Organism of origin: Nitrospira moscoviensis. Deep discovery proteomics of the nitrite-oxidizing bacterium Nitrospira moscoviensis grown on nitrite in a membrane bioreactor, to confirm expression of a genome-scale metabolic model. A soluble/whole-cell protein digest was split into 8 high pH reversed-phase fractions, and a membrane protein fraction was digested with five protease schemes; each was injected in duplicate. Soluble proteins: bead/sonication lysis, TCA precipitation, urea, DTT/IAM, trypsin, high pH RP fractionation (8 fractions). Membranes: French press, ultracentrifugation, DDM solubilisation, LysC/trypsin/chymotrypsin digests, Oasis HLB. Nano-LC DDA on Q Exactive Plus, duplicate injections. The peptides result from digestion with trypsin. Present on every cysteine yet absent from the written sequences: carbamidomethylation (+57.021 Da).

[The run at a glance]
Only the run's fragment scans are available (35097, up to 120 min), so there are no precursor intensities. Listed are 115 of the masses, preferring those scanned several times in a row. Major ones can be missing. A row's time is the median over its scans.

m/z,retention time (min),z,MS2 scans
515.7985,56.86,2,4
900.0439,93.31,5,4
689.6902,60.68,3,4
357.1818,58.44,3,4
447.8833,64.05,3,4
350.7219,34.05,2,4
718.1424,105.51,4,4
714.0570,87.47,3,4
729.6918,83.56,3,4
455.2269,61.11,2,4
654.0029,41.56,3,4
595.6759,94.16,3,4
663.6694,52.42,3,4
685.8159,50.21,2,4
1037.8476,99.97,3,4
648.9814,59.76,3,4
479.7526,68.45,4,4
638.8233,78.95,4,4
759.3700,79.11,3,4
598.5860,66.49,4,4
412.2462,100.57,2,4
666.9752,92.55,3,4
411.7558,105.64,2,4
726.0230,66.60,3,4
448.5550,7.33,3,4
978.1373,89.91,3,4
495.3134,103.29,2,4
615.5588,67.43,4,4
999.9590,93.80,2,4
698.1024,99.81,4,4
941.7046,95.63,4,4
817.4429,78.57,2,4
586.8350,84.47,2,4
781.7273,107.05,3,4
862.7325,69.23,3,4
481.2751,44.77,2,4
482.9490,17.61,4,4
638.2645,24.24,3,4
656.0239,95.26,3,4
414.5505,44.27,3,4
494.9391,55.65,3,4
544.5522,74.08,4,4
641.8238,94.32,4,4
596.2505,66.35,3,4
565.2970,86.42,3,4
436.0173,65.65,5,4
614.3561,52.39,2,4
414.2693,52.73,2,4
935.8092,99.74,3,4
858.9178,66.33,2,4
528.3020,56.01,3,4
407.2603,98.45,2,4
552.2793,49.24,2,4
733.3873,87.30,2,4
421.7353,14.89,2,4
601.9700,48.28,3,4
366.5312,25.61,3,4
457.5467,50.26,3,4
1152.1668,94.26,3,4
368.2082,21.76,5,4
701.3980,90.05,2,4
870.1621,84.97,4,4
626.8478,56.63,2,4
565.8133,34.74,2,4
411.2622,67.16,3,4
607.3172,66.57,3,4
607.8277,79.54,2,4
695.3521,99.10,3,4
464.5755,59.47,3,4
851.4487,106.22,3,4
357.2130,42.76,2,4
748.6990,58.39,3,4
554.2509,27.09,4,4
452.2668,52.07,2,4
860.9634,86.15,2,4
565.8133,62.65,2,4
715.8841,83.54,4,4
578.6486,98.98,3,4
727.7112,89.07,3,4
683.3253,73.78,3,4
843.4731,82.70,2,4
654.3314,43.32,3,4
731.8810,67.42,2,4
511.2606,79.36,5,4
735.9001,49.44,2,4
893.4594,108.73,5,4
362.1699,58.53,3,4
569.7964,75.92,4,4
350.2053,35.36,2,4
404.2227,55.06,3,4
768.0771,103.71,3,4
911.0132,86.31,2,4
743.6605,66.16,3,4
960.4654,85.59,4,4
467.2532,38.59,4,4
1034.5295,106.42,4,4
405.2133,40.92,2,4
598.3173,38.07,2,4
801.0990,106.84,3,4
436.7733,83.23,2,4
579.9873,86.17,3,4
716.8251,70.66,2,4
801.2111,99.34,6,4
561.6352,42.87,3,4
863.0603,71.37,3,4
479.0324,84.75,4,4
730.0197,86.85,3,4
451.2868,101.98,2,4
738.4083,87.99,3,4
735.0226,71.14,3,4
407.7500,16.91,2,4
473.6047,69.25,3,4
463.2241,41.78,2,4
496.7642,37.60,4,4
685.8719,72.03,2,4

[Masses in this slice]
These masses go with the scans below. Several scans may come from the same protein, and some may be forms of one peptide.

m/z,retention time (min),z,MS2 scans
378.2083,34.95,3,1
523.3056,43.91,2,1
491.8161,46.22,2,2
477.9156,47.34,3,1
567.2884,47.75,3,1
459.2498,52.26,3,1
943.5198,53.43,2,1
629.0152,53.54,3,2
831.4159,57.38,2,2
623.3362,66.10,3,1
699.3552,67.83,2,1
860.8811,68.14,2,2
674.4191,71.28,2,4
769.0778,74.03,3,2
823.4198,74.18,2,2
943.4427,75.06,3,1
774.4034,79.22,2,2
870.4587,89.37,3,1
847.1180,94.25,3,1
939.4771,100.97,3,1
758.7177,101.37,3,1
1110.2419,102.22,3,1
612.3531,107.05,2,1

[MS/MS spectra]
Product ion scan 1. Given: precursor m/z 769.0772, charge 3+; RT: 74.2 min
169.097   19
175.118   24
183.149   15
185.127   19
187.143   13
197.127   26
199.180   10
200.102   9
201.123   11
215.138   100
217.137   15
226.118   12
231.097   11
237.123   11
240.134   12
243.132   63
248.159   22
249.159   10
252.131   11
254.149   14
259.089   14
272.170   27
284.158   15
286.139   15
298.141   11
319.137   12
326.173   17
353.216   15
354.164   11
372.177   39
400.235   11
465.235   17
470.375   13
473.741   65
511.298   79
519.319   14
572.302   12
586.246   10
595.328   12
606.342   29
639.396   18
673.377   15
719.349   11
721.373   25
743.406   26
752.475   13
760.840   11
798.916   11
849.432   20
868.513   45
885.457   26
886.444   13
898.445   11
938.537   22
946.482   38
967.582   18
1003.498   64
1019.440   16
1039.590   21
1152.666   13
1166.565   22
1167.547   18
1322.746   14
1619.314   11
Identified fragments:
511.298  b10-NH3^2
473.741  y9^2
1003.498  y10
868.513  b8
946.482  y9
606.342  y6
885.457  b17-NH3^2
721.373  y7
248.159  y2
1166.565  y11
849.432  y8
967.582  b9
465.235  y9-NH3^2
286.139  int. DAV
519.319  y5
586.246  int. PQDSGT
Top hit: VKEIIDAVVATYGPQDSGTITK
Est. probability: 90%

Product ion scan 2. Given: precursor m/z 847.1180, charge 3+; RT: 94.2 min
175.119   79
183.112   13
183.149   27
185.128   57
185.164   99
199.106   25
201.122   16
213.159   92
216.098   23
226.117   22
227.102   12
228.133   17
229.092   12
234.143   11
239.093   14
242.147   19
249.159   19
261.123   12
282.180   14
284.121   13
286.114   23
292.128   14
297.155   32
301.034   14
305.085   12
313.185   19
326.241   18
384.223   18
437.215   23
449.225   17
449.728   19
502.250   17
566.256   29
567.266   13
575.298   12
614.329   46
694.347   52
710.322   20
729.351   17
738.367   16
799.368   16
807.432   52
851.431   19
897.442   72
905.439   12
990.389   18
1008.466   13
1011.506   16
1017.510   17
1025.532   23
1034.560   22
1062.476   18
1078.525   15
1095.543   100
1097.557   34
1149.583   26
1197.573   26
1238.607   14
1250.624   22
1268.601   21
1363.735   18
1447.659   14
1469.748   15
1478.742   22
Identified fragments:
185.164  a2
213.159  b2
175.119  y1
807.432  y6
694.347  y5
566.256  y4
1149.583  y9
1025.532  y17^2
437.215  y3
1034.560  y8
1250.624  y10
1478.742  y12
326.241  b3
1363.735  y11
738.367  y18^3
575.298  y9^2
Top hit: IVIYNKDTIDLTDQVIKEFDR at M+1
Est. probability: 99%

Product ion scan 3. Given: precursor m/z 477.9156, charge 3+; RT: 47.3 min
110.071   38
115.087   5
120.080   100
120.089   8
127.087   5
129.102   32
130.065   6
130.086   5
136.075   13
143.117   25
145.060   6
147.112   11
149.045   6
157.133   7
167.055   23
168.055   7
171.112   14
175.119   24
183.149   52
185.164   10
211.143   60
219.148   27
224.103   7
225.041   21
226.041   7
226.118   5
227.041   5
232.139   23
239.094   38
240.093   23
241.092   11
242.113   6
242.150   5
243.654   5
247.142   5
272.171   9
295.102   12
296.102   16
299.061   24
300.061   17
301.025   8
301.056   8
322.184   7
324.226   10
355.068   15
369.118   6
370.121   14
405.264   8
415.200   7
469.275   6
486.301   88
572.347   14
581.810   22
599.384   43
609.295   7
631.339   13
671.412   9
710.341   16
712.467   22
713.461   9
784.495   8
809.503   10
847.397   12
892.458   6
Identified fragments:
120.080  immonium F
110.071  immonium H
219.148  a2
175.119  y1
232.139  y2
710.341  y6
136.075  immonium Y
847.397  y7
415.200  y7-H2O^2
609.295  y5
226.118  int. AGP
247.142  b2
Top hit: FVAGPIHTYVDGR
Est. probability: 99%
Apparently also in the isolation window: GSPLLPLTR, 2+, precursor 477.29. Ions: b2 145.060, b3 242.113, y4 486.301, y5 599.384, y6 712.467

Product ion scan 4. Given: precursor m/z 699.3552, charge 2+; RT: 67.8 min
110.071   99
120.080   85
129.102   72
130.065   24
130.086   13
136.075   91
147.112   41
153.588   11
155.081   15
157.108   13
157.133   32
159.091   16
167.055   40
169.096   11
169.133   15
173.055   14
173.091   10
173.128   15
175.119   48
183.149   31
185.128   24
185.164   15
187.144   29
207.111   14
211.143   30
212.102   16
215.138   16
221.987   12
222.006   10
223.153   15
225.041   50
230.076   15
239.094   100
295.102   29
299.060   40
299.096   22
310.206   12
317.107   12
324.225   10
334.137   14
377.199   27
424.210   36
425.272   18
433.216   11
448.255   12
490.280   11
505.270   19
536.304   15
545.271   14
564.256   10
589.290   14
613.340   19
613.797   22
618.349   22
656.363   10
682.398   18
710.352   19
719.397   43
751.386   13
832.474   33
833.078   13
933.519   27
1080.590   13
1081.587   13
Identified fragments: no ion series assigned
Top hit: none found

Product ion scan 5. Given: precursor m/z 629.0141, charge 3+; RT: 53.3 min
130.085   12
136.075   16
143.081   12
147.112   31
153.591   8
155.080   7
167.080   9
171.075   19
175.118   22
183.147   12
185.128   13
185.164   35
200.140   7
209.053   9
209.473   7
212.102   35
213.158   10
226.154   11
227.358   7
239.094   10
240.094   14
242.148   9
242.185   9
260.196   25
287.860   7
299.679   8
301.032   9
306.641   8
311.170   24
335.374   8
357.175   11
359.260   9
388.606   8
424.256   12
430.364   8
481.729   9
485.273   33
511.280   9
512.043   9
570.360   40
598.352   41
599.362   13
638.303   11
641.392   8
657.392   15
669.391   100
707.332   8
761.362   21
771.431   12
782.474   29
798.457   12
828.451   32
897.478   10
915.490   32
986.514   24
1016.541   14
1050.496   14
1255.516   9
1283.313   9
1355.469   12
Identified fragments:
669.391  b7
598.352  b6
570.360  y5
212.102  int. PN
185.164  int. VL-CO
485.273  b5
828.451  y8
915.490  y9
147.112  y1
782.474  b8
260.196  y2
311.170  int. PNV
657.392  y6
1016.541  y10
185.128  int. IA
424.256  int. PNVL
130.085  y1-NH3
771.431  y7
357.175  int. GDIA
213.158  int. VL
897.478  y9-H2O
242.185  y2-H2O
359.260  y3
641.392  a7
299.679  b6^2
Top hit: KGDIAIAISTSGNSPNVLK
Est. probability: 99%

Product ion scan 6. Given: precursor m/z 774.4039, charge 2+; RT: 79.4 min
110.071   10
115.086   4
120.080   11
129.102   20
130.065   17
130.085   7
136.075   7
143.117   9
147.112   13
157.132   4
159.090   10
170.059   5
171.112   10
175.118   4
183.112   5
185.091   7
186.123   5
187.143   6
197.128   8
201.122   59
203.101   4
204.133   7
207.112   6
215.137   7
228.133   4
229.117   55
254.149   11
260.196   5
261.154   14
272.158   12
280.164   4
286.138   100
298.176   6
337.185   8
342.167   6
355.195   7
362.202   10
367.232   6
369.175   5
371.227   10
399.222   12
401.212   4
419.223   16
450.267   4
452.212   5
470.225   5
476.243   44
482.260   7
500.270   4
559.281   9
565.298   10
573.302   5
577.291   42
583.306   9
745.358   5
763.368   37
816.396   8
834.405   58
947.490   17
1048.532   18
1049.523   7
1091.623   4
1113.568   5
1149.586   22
Identified fragments:
286.138  b3
201.122  a2
834.405  y9
229.117  b2
476.243  y6
577.291  y7
763.368  y8
1149.586  y12
129.102  y1-H2O
1048.532  y11
947.490  y10
419.223  y5
261.154  y3
147.112  y1
399.222  b4
272.158  int. GLT
254.149  int. GLT-H2O
362.202  y4
171.112  int. LG
371.227  a4
159.090  immonium W
583.306  b6-H2O
143.117  int. LG-CO
559.281  y7-H2O
816.396  y9-H2O
197.128  int. LT-H2O
215.137  int. LT
130.085  y1-NH3
185.091  int. TT-H2O
204.133  y2
482.260  b5-H2O
187.143  int. LT-CO
745.358  y8-H2O
186.123  y2-H2O
401.212  y5-H2O
500.270  b5
203.101  int. TT
Top hit: DLGLTTIAWTGGTGGK
Est. probability: 99%

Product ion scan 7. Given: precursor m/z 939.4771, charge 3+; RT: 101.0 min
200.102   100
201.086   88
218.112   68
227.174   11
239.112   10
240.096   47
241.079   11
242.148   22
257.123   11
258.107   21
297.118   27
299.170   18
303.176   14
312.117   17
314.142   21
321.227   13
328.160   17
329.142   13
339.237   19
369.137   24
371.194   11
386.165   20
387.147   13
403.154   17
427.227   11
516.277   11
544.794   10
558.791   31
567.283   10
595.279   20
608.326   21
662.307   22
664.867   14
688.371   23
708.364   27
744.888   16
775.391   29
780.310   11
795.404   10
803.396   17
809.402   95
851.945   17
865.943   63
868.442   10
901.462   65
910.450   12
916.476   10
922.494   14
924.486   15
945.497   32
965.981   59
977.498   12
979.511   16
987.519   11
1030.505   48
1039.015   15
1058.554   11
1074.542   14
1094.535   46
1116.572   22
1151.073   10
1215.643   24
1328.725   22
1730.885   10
Identified fragments:
200.102  y2-H2O
201.086  y2-NH3
218.112  y2
901.462  b16^2
865.943  b15^2
965.981  b17^2
1030.505  b18^2
240.096  int. QE-H2O
1094.535  b19^2
558.791  b10^2
708.364  b6
1215.643  b11
369.137  int. EEQ-H2O
1328.725  b12
242.148  b2
1116.572  b10
608.326  b11^2
314.142  int. GQQ
258.107  int. QE
595.279  b5
386.165  y4-NH3
299.170  int. LGQ
328.160  y3-H2O
744.888  b13^2
979.511  b9
922.494  b8
664.867  b12^2
329.142  y3-NH3
387.147  int. EEQ
910.450  y16-H2O^2
257.123  int. QQ
516.277  y5
427.227  int. LGQQ
371.194  b3
227.174  int. LL
868.442  y8-H2O
1151.073  b20^2
1730.885  b15
567.283  a5
Top hit: IQESHITLGHVLCELAEEQLLGQQA
Est. probability: 99%

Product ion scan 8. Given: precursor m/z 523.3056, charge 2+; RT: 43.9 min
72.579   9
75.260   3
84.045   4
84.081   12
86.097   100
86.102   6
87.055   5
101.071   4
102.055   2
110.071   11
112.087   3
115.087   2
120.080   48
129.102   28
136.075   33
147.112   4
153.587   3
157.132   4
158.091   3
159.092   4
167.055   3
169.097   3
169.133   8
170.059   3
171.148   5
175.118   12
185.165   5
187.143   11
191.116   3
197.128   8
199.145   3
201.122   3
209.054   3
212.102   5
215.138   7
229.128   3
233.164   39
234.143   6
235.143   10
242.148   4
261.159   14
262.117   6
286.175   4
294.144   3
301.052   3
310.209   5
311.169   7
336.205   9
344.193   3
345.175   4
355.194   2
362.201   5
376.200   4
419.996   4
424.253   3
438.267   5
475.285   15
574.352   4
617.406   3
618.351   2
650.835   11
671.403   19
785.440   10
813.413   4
Identified fragments:
86.097  immonium L/I
120.080  immonium F
233.164  a2
129.102  y1-H2O
671.403  y6
475.285  y4
261.159  b2
84.081  immonium K-NH3
785.440  y7
336.205  y6^2
169.133  int. PV-CO
197.128  int. PV
311.169  int. NPV
234.143  y2
262.117  int. FN
438.267  int. PVLQ
362.201  y3
87.055  immonium N
212.102  int. NP
310.209  int. PVL
574.352  y5
345.175  y3-NH3
101.071  immonium Q
147.112  y1
84.045  immonium Q-NH3
242.148  int. LQ
344.193  y3-H2O
424.253  int. NPVL
Top hit: IFNPVLQSK
Est. probability: 99%

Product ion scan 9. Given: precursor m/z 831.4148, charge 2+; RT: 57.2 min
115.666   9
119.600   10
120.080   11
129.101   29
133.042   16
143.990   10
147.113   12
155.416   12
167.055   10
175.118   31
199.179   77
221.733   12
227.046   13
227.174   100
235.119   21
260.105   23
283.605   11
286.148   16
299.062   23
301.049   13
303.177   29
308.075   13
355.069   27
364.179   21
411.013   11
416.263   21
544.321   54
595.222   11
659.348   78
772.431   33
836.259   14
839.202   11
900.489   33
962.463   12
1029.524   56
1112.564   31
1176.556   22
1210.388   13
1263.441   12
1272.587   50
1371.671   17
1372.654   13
Identified fragments:
227.174  b2
659.348  y5
199.179  a2
1029.524  y8
544.321  y4
772.431  y6
900.489  y7
175.118  y1
1112.564  y9-CH4SO
303.177  y2
260.105  int. VC
1176.556  y9
416.263  y3
1371.671  y11-CH4SO
286.148  y2-NH3
133.042  immonium C(cam)
308.075  int. CM(ox)
Top hit: ILVCM(ox)EQIDQLQR
Est. probability: 99%

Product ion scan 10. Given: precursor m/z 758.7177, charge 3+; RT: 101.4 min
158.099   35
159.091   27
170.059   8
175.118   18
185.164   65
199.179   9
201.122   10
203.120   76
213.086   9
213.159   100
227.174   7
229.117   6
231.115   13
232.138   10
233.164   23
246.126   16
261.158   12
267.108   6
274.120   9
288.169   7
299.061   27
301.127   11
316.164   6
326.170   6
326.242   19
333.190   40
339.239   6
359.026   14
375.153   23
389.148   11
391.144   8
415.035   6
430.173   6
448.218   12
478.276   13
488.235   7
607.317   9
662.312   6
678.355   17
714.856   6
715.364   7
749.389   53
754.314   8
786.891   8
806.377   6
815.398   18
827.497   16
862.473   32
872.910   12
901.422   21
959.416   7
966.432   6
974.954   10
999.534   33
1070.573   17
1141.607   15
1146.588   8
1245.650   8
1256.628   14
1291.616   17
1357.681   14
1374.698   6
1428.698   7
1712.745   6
Identified fragments:
213.159  b2
185.164  a2
749.389  y7
999.534  y9
862.473  y8
233.164  int. LF-CO
901.422  y19^2
326.242  b3
175.118  y1
815.398  y17^2
1070.573  y10
678.355  y6
1141.607  y11
1256.628  y12
1357.681  y13
478.276  y4
872.910  y18^2
261.158  int. LF
974.954  y20^2
232.138  y2
199.179  int. LL-CO
607.317  y5
786.891  y16^2
227.174  int. LL
715.364  y14^2 M+1
714.856  y14^2
966.432  y20-NH3^2
Top hit: VLLFGN(deam)GGSATDAAHIAAEFVGR
Est. probability: 99%

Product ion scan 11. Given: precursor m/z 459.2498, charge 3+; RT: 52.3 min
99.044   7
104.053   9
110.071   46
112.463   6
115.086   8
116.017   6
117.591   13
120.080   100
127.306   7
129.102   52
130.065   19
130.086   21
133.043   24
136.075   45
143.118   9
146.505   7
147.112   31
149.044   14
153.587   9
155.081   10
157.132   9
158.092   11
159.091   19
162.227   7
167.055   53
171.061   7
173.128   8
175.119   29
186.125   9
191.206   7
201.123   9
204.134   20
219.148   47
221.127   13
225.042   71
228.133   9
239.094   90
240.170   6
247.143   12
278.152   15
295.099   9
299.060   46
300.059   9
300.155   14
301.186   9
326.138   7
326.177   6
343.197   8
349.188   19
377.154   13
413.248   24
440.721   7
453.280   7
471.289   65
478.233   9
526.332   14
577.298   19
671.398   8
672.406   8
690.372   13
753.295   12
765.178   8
Identified fragments:
129.102  y1-H2O
147.112  y1
413.248  b4
133.043  immonium C(cam)
130.086  y1-NH3
349.188  y3
577.298  y5
278.152  y2
526.332  b5
104.053  immonium M
186.125  b2
478.233  y4
Top hit: KGQVLCIVEAMK
Est. probability: 90%

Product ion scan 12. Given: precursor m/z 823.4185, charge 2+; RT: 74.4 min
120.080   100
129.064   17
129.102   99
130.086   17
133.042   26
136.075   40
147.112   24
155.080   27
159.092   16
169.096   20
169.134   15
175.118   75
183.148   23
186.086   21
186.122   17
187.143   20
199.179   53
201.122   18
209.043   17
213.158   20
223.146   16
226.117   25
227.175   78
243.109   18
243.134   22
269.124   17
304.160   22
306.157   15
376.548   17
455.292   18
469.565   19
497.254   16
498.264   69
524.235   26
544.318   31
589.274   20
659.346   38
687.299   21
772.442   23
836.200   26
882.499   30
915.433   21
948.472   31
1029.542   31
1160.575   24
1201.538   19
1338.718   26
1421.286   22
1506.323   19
Compared with scan 9, this peptide measures about 15.99 Da lighter. Shared peaks include that scan's b2, y1, y4, y5, y6 and y8. Shifted by that mass: scan 9's y9 to 1160.575.
Identified fragments:
227.175  b2
175.118  y1
199.179  a2
659.346  y5
544.318  y4
1029.542  y8
133.042  immonium C(cam)
1160.575  y9
772.442  y6
Top hit: ILVCMEQIDQLQR
Est. probability: 99%

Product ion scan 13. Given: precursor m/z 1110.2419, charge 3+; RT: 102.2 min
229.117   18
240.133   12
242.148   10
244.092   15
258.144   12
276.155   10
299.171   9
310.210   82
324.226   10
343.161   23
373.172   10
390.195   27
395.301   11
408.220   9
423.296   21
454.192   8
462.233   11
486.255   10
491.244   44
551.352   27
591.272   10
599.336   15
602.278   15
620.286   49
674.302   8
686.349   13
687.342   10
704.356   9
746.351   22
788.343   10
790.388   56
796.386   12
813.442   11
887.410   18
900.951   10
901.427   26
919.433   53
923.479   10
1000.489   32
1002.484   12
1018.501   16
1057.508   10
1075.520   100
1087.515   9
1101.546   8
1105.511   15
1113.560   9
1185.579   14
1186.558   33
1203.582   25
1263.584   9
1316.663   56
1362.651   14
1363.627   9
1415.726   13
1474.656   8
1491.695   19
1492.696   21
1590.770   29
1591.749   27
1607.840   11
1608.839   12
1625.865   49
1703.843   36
Identified fragments:
1075.520  y10
310.210  int. VIP
1316.663  y12
790.388  y7
919.433  y8
620.286  y5
1625.865  y15
491.244  y4
1703.843  b15
1186.558  y11-NH3
1000.489  y9-H2O
1590.770  b14
390.195  y3
551.352  int. PLVLQ
901.427  y8-H2O
1203.582  y11
343.161  b3
746.351  b13^2
423.296  int. VIPL
1492.696  b13 M+1
1491.695  b13
229.117  b2
1018.501  y9
602.278  y5-H2O
244.092  int. EN
1105.511  b10
1362.651  b12
1185.579  y11-H2O
1415.726  y13
686.349  b6-H2O
258.144  y2-H2O
1608.839  y15-NH3
813.442  y15^2
1607.840  y15-H2O
1057.508  y10-H2O
242.148  int. LQ
276.155  y2
373.172  y3-NH3
900.951  b16^2
687.342  b6-NH3
324.226  int. IPL
486.255  int. KEEV
591.272  b5
1087.515  b10-H2O
299.171  int. LQG
704.356  b6
1474.656  b13-NH3
Top hit: VENFTLSDQAKEEVIPLVLQGVEGIETNEK
Est. probability: 99%

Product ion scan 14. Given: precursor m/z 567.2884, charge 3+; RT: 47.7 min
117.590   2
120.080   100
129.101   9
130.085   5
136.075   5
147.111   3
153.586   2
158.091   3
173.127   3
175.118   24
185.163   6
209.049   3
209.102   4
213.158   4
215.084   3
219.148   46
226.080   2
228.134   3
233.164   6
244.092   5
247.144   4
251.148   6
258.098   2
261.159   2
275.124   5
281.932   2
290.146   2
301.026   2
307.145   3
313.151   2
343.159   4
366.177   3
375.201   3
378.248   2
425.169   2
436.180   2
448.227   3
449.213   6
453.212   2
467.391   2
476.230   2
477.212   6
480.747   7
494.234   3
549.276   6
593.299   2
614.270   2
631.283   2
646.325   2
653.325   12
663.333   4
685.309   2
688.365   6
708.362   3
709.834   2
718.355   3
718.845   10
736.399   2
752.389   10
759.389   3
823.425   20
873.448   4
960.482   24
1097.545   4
Identified fragments:
120.080  immonium F
219.148  a2
175.118  y1
960.482  y8
823.425  y7
653.325  y5
752.389  y6
718.845  y12-NH3^2
480.747  y8^2
251.148  int. LH
549.276  y9^2
275.124  int. HH
244.092  int. QD
136.075  immonium Y
209.102  int. HA
247.144  b2
663.333  y11^2
1097.545  y9
343.159  int. VQD
158.091  y1-NH3
375.201  b3
494.234  int. QDLH
228.134  int. VQ
718.355  y12-H2O^2
366.177  int. DLH
436.180  y3-NH3
453.212  y3
290.146  y2
Top hit: FVQDLHHAVSLYDR
Est. probability: 99%

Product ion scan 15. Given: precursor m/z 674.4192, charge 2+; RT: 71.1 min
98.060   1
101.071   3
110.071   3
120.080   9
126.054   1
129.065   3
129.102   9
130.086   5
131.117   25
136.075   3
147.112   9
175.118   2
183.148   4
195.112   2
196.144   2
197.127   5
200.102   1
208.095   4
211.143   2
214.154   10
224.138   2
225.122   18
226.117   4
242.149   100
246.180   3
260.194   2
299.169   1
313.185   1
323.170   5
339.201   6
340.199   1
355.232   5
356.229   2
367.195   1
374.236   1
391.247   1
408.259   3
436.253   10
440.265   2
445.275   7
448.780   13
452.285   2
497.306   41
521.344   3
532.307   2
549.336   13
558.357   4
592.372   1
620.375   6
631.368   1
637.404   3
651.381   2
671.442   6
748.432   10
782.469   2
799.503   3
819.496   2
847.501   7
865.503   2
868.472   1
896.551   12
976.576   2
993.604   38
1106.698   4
Identified fragments:
242.149  b2
497.306  y9^2
993.604  y9
225.122  b2-NH3
448.780  y8^2
549.336  b5
896.551  y8
214.154  a2
436.253  int. QIPP
147.112  y1
129.102  y1-H2O
445.275  y4
620.375  int. PPQLIA
671.442  y6
339.201  int. QIP
355.232  b3
323.170  int. PPQ
130.086  y1-NH3
226.117  int. PQ
183.148  int. IP-CO
558.357  y5
1106.698  y10
799.503  y7
246.180  y2
101.071  immonium Q
521.344  a5
211.143  int. IP
651.381  int. PQLIAQ
440.265  y8-NH3^2
452.285  b4
195.112  int. PP
532.307  b5-NH3
224.138  b2-H2O
782.469  y7-NH3
356.229  y3-H2O
976.576  y9-NH3
200.102  int. AQ
374.236  y3
299.169  int. AQV
313.185  int. IAQ
Top hit: LQIPPQLIAQVK
Est. probability: 99%

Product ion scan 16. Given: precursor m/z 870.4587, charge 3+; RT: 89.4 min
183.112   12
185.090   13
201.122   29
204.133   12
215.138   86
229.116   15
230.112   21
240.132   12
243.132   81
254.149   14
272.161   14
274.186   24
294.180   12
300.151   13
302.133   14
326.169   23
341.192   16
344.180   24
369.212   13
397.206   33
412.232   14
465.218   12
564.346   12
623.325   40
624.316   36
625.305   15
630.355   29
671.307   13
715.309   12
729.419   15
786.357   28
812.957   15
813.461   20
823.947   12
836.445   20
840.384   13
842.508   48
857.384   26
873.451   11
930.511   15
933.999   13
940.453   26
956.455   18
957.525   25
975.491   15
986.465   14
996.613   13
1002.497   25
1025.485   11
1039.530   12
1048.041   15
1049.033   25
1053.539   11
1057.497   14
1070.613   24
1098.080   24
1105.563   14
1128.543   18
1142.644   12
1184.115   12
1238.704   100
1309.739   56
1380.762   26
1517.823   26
Identified fragments:
1238.704  y11
215.138  a2
243.132  b2
1309.739  y12
842.508  y7
397.206  b4-H2O
630.355  y5
201.122  int. VT
1380.762  y13
1517.823  y14
957.525  y8
274.186  y2
1070.613  y9
344.180  b3
326.169  b3-H2O
230.112  int. TQ
1048.041  y19^2
229.116  int. ID
729.419  y6
302.133  int. ETA
300.151  int. AID
1039.530  y19-NH3^2
240.132  int. AAP
183.112  int. VT-H2O
Top hit: IETAVTQYGQHAAPAIDLVLNEVR at M+1
Est. probability: 75%
Runners-up: IETAVTQYGQ(deam)HAAPAIDLVLNEVR, 15%
The extra dalton could be deamidation or an isotope peak.

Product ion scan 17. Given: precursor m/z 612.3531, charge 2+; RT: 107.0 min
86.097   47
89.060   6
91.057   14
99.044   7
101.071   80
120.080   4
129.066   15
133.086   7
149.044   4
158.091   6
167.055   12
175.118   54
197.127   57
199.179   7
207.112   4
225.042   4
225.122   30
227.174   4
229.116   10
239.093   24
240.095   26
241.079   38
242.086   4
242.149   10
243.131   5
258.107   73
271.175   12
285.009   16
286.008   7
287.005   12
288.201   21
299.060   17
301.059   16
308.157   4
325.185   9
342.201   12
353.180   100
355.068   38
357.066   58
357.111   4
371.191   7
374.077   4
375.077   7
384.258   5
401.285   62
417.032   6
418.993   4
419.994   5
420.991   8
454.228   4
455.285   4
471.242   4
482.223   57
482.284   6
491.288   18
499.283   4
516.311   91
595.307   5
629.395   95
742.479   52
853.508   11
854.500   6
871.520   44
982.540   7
Identified fragments:
353.180  b3
629.395  y5
516.311  y4
101.071  immonium Q
258.107  int. QE
401.285  y3
482.223  b4
197.127  a2
175.118  y1
742.479  y6
86.097  immonium L/I
871.520  y7
225.122  b2
240.095  int. QE-H2O
288.201  y2
491.288  y8-H2O^2
342.201  int. LID
271.175  y2-NH3
853.508  y7-H2O
229.116  int. ID
242.149  int. IQ
325.185  a3
199.179  int. LI-CO
371.191  int. IQE
854.500  y7-NH3
158.091  y1-NH3
384.258  y3-NH3
595.307  b5
243.131  int. EL
471.242  int. ELID
455.285  int. LIDL
227.174  int. LI
499.283  y4-NH3
207.112  b2-H2O
454.228  a4
Top hit: (pyro)-QIQELIDLLR
Est. probability: 99%

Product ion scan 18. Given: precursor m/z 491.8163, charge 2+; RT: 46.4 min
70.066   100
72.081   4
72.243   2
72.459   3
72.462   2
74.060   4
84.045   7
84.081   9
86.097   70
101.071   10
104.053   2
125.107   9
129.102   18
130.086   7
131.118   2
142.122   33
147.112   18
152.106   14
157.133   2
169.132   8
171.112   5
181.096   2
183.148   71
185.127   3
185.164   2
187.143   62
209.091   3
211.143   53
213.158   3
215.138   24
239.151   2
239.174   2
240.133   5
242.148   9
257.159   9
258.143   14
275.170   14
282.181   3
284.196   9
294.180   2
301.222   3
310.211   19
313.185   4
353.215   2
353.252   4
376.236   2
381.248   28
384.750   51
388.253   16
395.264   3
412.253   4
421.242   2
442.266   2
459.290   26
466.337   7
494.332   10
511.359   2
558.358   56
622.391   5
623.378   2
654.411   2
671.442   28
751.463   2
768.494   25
Identified fragments:
70.066  immonium P
183.148  int. PL-CO
86.097  immonium L/I
187.143  a2
558.358  y5
211.143  int. PL
384.750  y7^2
671.442  y6
381.248  int. PLVA
459.290  y4
768.494  y7
215.138  b2
310.211  int. PLV
147.112  y1
129.102  y1-H2O
388.253  y3
275.170  y2
258.143  y2-NH3
101.071  immonium Q
494.332  int. PLVAL
257.159  y2-H2O
284.196  a3
84.081  immonium K-NH3
242.148  int. LQ
84.045  immonium Q-NH3
130.086  y1-NH3
171.112  int. VA
622.391  int. PLVALQ
313.185  int. ALQ
72.081  immonium V
74.060  immonium T
412.253  int. VALQ
185.127  int. AL
213.158  int. LV
376.236  y7-NH3^2
654.411  y6-NH3
294.180  b3-H2O
442.266  y4-NH3
185.164  int. LV-CO
751.463  y7-NH3
157.133  int. AL-CO
Top hit: LTPLVALQK
Est. probability: 99%

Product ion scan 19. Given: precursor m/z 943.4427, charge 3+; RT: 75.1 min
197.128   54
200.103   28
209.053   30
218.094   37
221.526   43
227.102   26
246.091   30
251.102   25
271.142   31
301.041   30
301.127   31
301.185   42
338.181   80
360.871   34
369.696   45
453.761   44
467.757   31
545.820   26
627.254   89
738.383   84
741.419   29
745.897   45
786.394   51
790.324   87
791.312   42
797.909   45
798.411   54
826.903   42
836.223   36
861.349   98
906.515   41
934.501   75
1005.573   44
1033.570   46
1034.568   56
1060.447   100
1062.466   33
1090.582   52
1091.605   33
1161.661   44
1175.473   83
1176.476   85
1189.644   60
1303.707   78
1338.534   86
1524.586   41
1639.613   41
Identified fragments:
1060.447  y8
861.349  y6
627.254  y4
790.324  y5
1338.534  y10
1176.476  y9 M+1
738.383  b6
1175.473  y9
338.181  y2
1303.707  b12
934.501  b8
1034.568  b9 M+1
197.128  int. PV
1090.582  b10
1033.570  b9
369.696  b6^2
1005.573  a9
906.515  a8
467.757  b8^2
301.127  int. NW
200.103  int. AQ
227.102  int. PE
Top hit: LNRPEQPVVGVNWYDAQAYCEYR at M+1
Est. probability: 99%

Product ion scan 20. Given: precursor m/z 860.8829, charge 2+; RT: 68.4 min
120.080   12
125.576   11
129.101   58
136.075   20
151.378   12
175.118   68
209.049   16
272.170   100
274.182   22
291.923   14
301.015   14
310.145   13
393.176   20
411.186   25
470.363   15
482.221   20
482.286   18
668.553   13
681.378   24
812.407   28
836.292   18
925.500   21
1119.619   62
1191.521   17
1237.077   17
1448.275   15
Identified fragments: no ion series assigned
Top hit: no confident match

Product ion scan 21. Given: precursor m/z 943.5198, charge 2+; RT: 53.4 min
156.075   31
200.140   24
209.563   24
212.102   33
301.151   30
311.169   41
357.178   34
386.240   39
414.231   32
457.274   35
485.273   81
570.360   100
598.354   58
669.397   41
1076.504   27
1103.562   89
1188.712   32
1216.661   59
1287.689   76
Identified fragments:
570.360  y5
1103.562  y11
485.273  b5
1287.689  y13
1216.661  y12
598.354  b6
311.169  int. PNV
669.397  b7
386.240  a4
457.274  a5
357.178  int. GDIA
212.102  int. PN
414.231  b4
301.151  b3
Top hit: KGDIAIAISTSGNSPNVLK at M+1
Est. probability: 90%

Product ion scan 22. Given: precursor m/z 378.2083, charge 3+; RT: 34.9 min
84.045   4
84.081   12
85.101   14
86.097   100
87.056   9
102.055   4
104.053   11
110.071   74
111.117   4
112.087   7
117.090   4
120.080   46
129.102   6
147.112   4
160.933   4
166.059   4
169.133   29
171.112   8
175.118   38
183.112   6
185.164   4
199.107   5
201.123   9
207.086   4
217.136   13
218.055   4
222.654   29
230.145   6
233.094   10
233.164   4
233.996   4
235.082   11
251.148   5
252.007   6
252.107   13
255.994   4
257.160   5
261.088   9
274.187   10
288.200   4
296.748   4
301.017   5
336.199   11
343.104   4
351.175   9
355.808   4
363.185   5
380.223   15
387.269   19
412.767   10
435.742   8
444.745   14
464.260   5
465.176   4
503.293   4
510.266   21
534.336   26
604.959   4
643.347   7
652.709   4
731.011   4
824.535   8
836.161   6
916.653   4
Identified fragments:
86.097  immonium L/I
175.118  y1
222.654  y3^2
510.266  y8^2
380.223  y6^2
444.745  y7^2
217.136  a2
104.053  immonium M
435.742  y7-H2O^2
112.087  immonium R-NH3
643.347  y5-NH3
84.045  immonium E-H2O
102.055  immonium E
Top hit: IMEVTDLRR
Est. probability: 99%
Apparently also in the isolation window: NHVIHFLVR, 3+, precursor 378.89. Ions: b2 252.107, y2 274.187, b3 351.175, y3 387.269, b4 464.260, y4 534.336

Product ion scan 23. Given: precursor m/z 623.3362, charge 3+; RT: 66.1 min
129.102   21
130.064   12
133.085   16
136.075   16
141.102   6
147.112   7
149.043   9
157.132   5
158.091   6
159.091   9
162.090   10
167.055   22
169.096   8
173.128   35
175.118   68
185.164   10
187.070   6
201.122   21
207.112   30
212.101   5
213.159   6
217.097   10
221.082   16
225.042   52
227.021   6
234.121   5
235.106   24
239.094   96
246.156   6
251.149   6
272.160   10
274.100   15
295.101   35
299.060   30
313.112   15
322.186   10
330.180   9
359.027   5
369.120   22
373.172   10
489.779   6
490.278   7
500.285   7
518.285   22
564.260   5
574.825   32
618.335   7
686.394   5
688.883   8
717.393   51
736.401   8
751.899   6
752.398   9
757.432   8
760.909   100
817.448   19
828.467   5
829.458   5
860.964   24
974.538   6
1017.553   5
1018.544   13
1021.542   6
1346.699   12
Identified fragments:
760.909  y15^2
175.118  y1
717.393  y14^2
574.825  y11^2
207.112  a2
860.964  y17^2
235.106  b2
518.285  y10^2
817.448  y16^2
274.100  int. SGE
1018.544  y10-NH3
217.097  b2-H2O
185.164  int. VL-CO
373.172  int. SGEV
752.398  y15-NH3^2
330.180  b3-H2O
169.096  int. PA
736.401  y6-NH3
688.883  y13^2
500.285  y4
490.278  y9^2 M+1
187.070  int. GE
141.102  int. PA-CO
213.159  int. VL
751.899  y15-H2O^2
489.779  y9^2
158.091  y1-NH3
1017.553  y10-H2O
212.101  int. GGP
Top hit: FSISGEVLGGPAPRPLDR
Est. probability: 99%
Apparently also in the isolation window: TVAIVGSGPAGMAAAQQLAR, 3+, precursor 623.67. Ions: b2 201.122, y2 246.156, b3 272.160, y6 686.394, y7 757.432, y8 828.467

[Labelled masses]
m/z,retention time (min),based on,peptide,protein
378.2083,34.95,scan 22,IMEVTDLRR,Uncharacterized protein (A0A0K2G8J3)
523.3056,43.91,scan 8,IFNPVLQSK,phrA
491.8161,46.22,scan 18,LTPLVALQK,Uncharacterized protein (A0A0K2G8J3)
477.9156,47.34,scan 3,FVAGPIHTYVDGR,phrA
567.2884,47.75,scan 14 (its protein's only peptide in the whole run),FVQDLHHAVSLYDR,Uncharacterized protein (A0A088NA15) (rests on one peptide)
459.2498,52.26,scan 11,KGQVLCIVEAMK,accB
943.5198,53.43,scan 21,KGDIAIAISTSGNSPNVLK at M+1,gmhA
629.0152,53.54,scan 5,KGDIAIAISTSGNSPNVLK,gmhA
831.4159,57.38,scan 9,ILVCM(ox)EQIDQLQR,Uncharacterized protein (A0A0K2G8J3)
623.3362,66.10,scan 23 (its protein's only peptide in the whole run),FSISGEVLGGPAPRPLDR,"Putative Quinol-cytochrome c reductase, iron-sulfur subunit (Rieske iron-sulfur protein) (A0A0K2GHB1) (rests on one peptide)"
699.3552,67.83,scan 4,unassigned,-
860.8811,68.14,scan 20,unassigned,-
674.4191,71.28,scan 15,LQIPPQLIAQVK,Uncharacterized protein (A0A0K2G8J3)
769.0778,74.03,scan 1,VKEIIDAVVATYGPQDSGTITK,Antitoxin SocA-like Panacea domain-containing protein (A0A0K2G8Q2)
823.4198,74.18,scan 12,ILVCMEQIDQLQR,Uncharacterized protein (A0A0K2G8J3)
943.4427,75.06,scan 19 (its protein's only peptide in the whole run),LNRPEQPVVGVNWYDAQAYCEYR at M+1,Sulfatase-modifying factor enzyme-like domain-containing protein (A0A0K2G6K2) (rests on one peptide)
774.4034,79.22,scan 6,DLGLTTIAWTGGTGGK,gmhA
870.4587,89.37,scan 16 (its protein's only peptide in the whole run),IETAVTQYGQHAAPAIDLVLNEVR at M+1 (uncertain),Uncharacterized protein (A0A0K2GD26) (rests on one peptide)
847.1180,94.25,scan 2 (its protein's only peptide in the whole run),IVIYNKDTIDLTDQVIKEFDR at M+1,Putative Periplasmic chaperone Skp (A0A0K2GB62) (rests on one peptide)
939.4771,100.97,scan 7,IQESHITLGHVLCELAEEQLLGQQA,gmhA
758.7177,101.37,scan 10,VLLFGN(deam)GGSATDAAHIAAEFVGR,gmhA
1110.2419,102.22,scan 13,VENFTLSDQAKEEVIPLVLQGVEGIETNEK,Antitoxin SocA-like Panacea domain-containing protein (A0A0K2G8Q2)
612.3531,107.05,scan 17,(pyro)-QIQELIDLLR,accB

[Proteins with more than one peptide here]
- Scans 1 and 13: 2 peptides of Antitoxin SocA-like Panacea domain-containing protein (NITMOv2_0917, A0A0K2G8Q2). These scans cover residues 80-131 of its 198 residues.
- Scans 3 and 8: 2 peptides of Deoxyribodipyrimidine photo-lyase (phrA, A0A0K2G6U9). These scans cover residues 215-227 and 403-411 of its 480 residues.
- Scans 5, 6, 7, 10 and 21: 4 peptides of Phosphoheptose isomerase (gmhA, A0A0K2GJ66). These scans cover residues 44-66, 109-127, 134-149 and 168-192 of its 192 residues.
- Scans 9, 12, 15, 18 and 22: 4 peptides of Uncharacterized protein (NITMOv2_0848, A0A0K2G8J3). These scans cover residues 5-13, 18-26, 111-123 and 204-215 of its 257 residues.
- Scans 11 and 17: 2 peptides of Biotin carboxyl carrier protein of acetyl-CoA carboxylase (accB, A0A0K2GC14). These scans cover residues 40-49 and 139-150 of its 189 residues.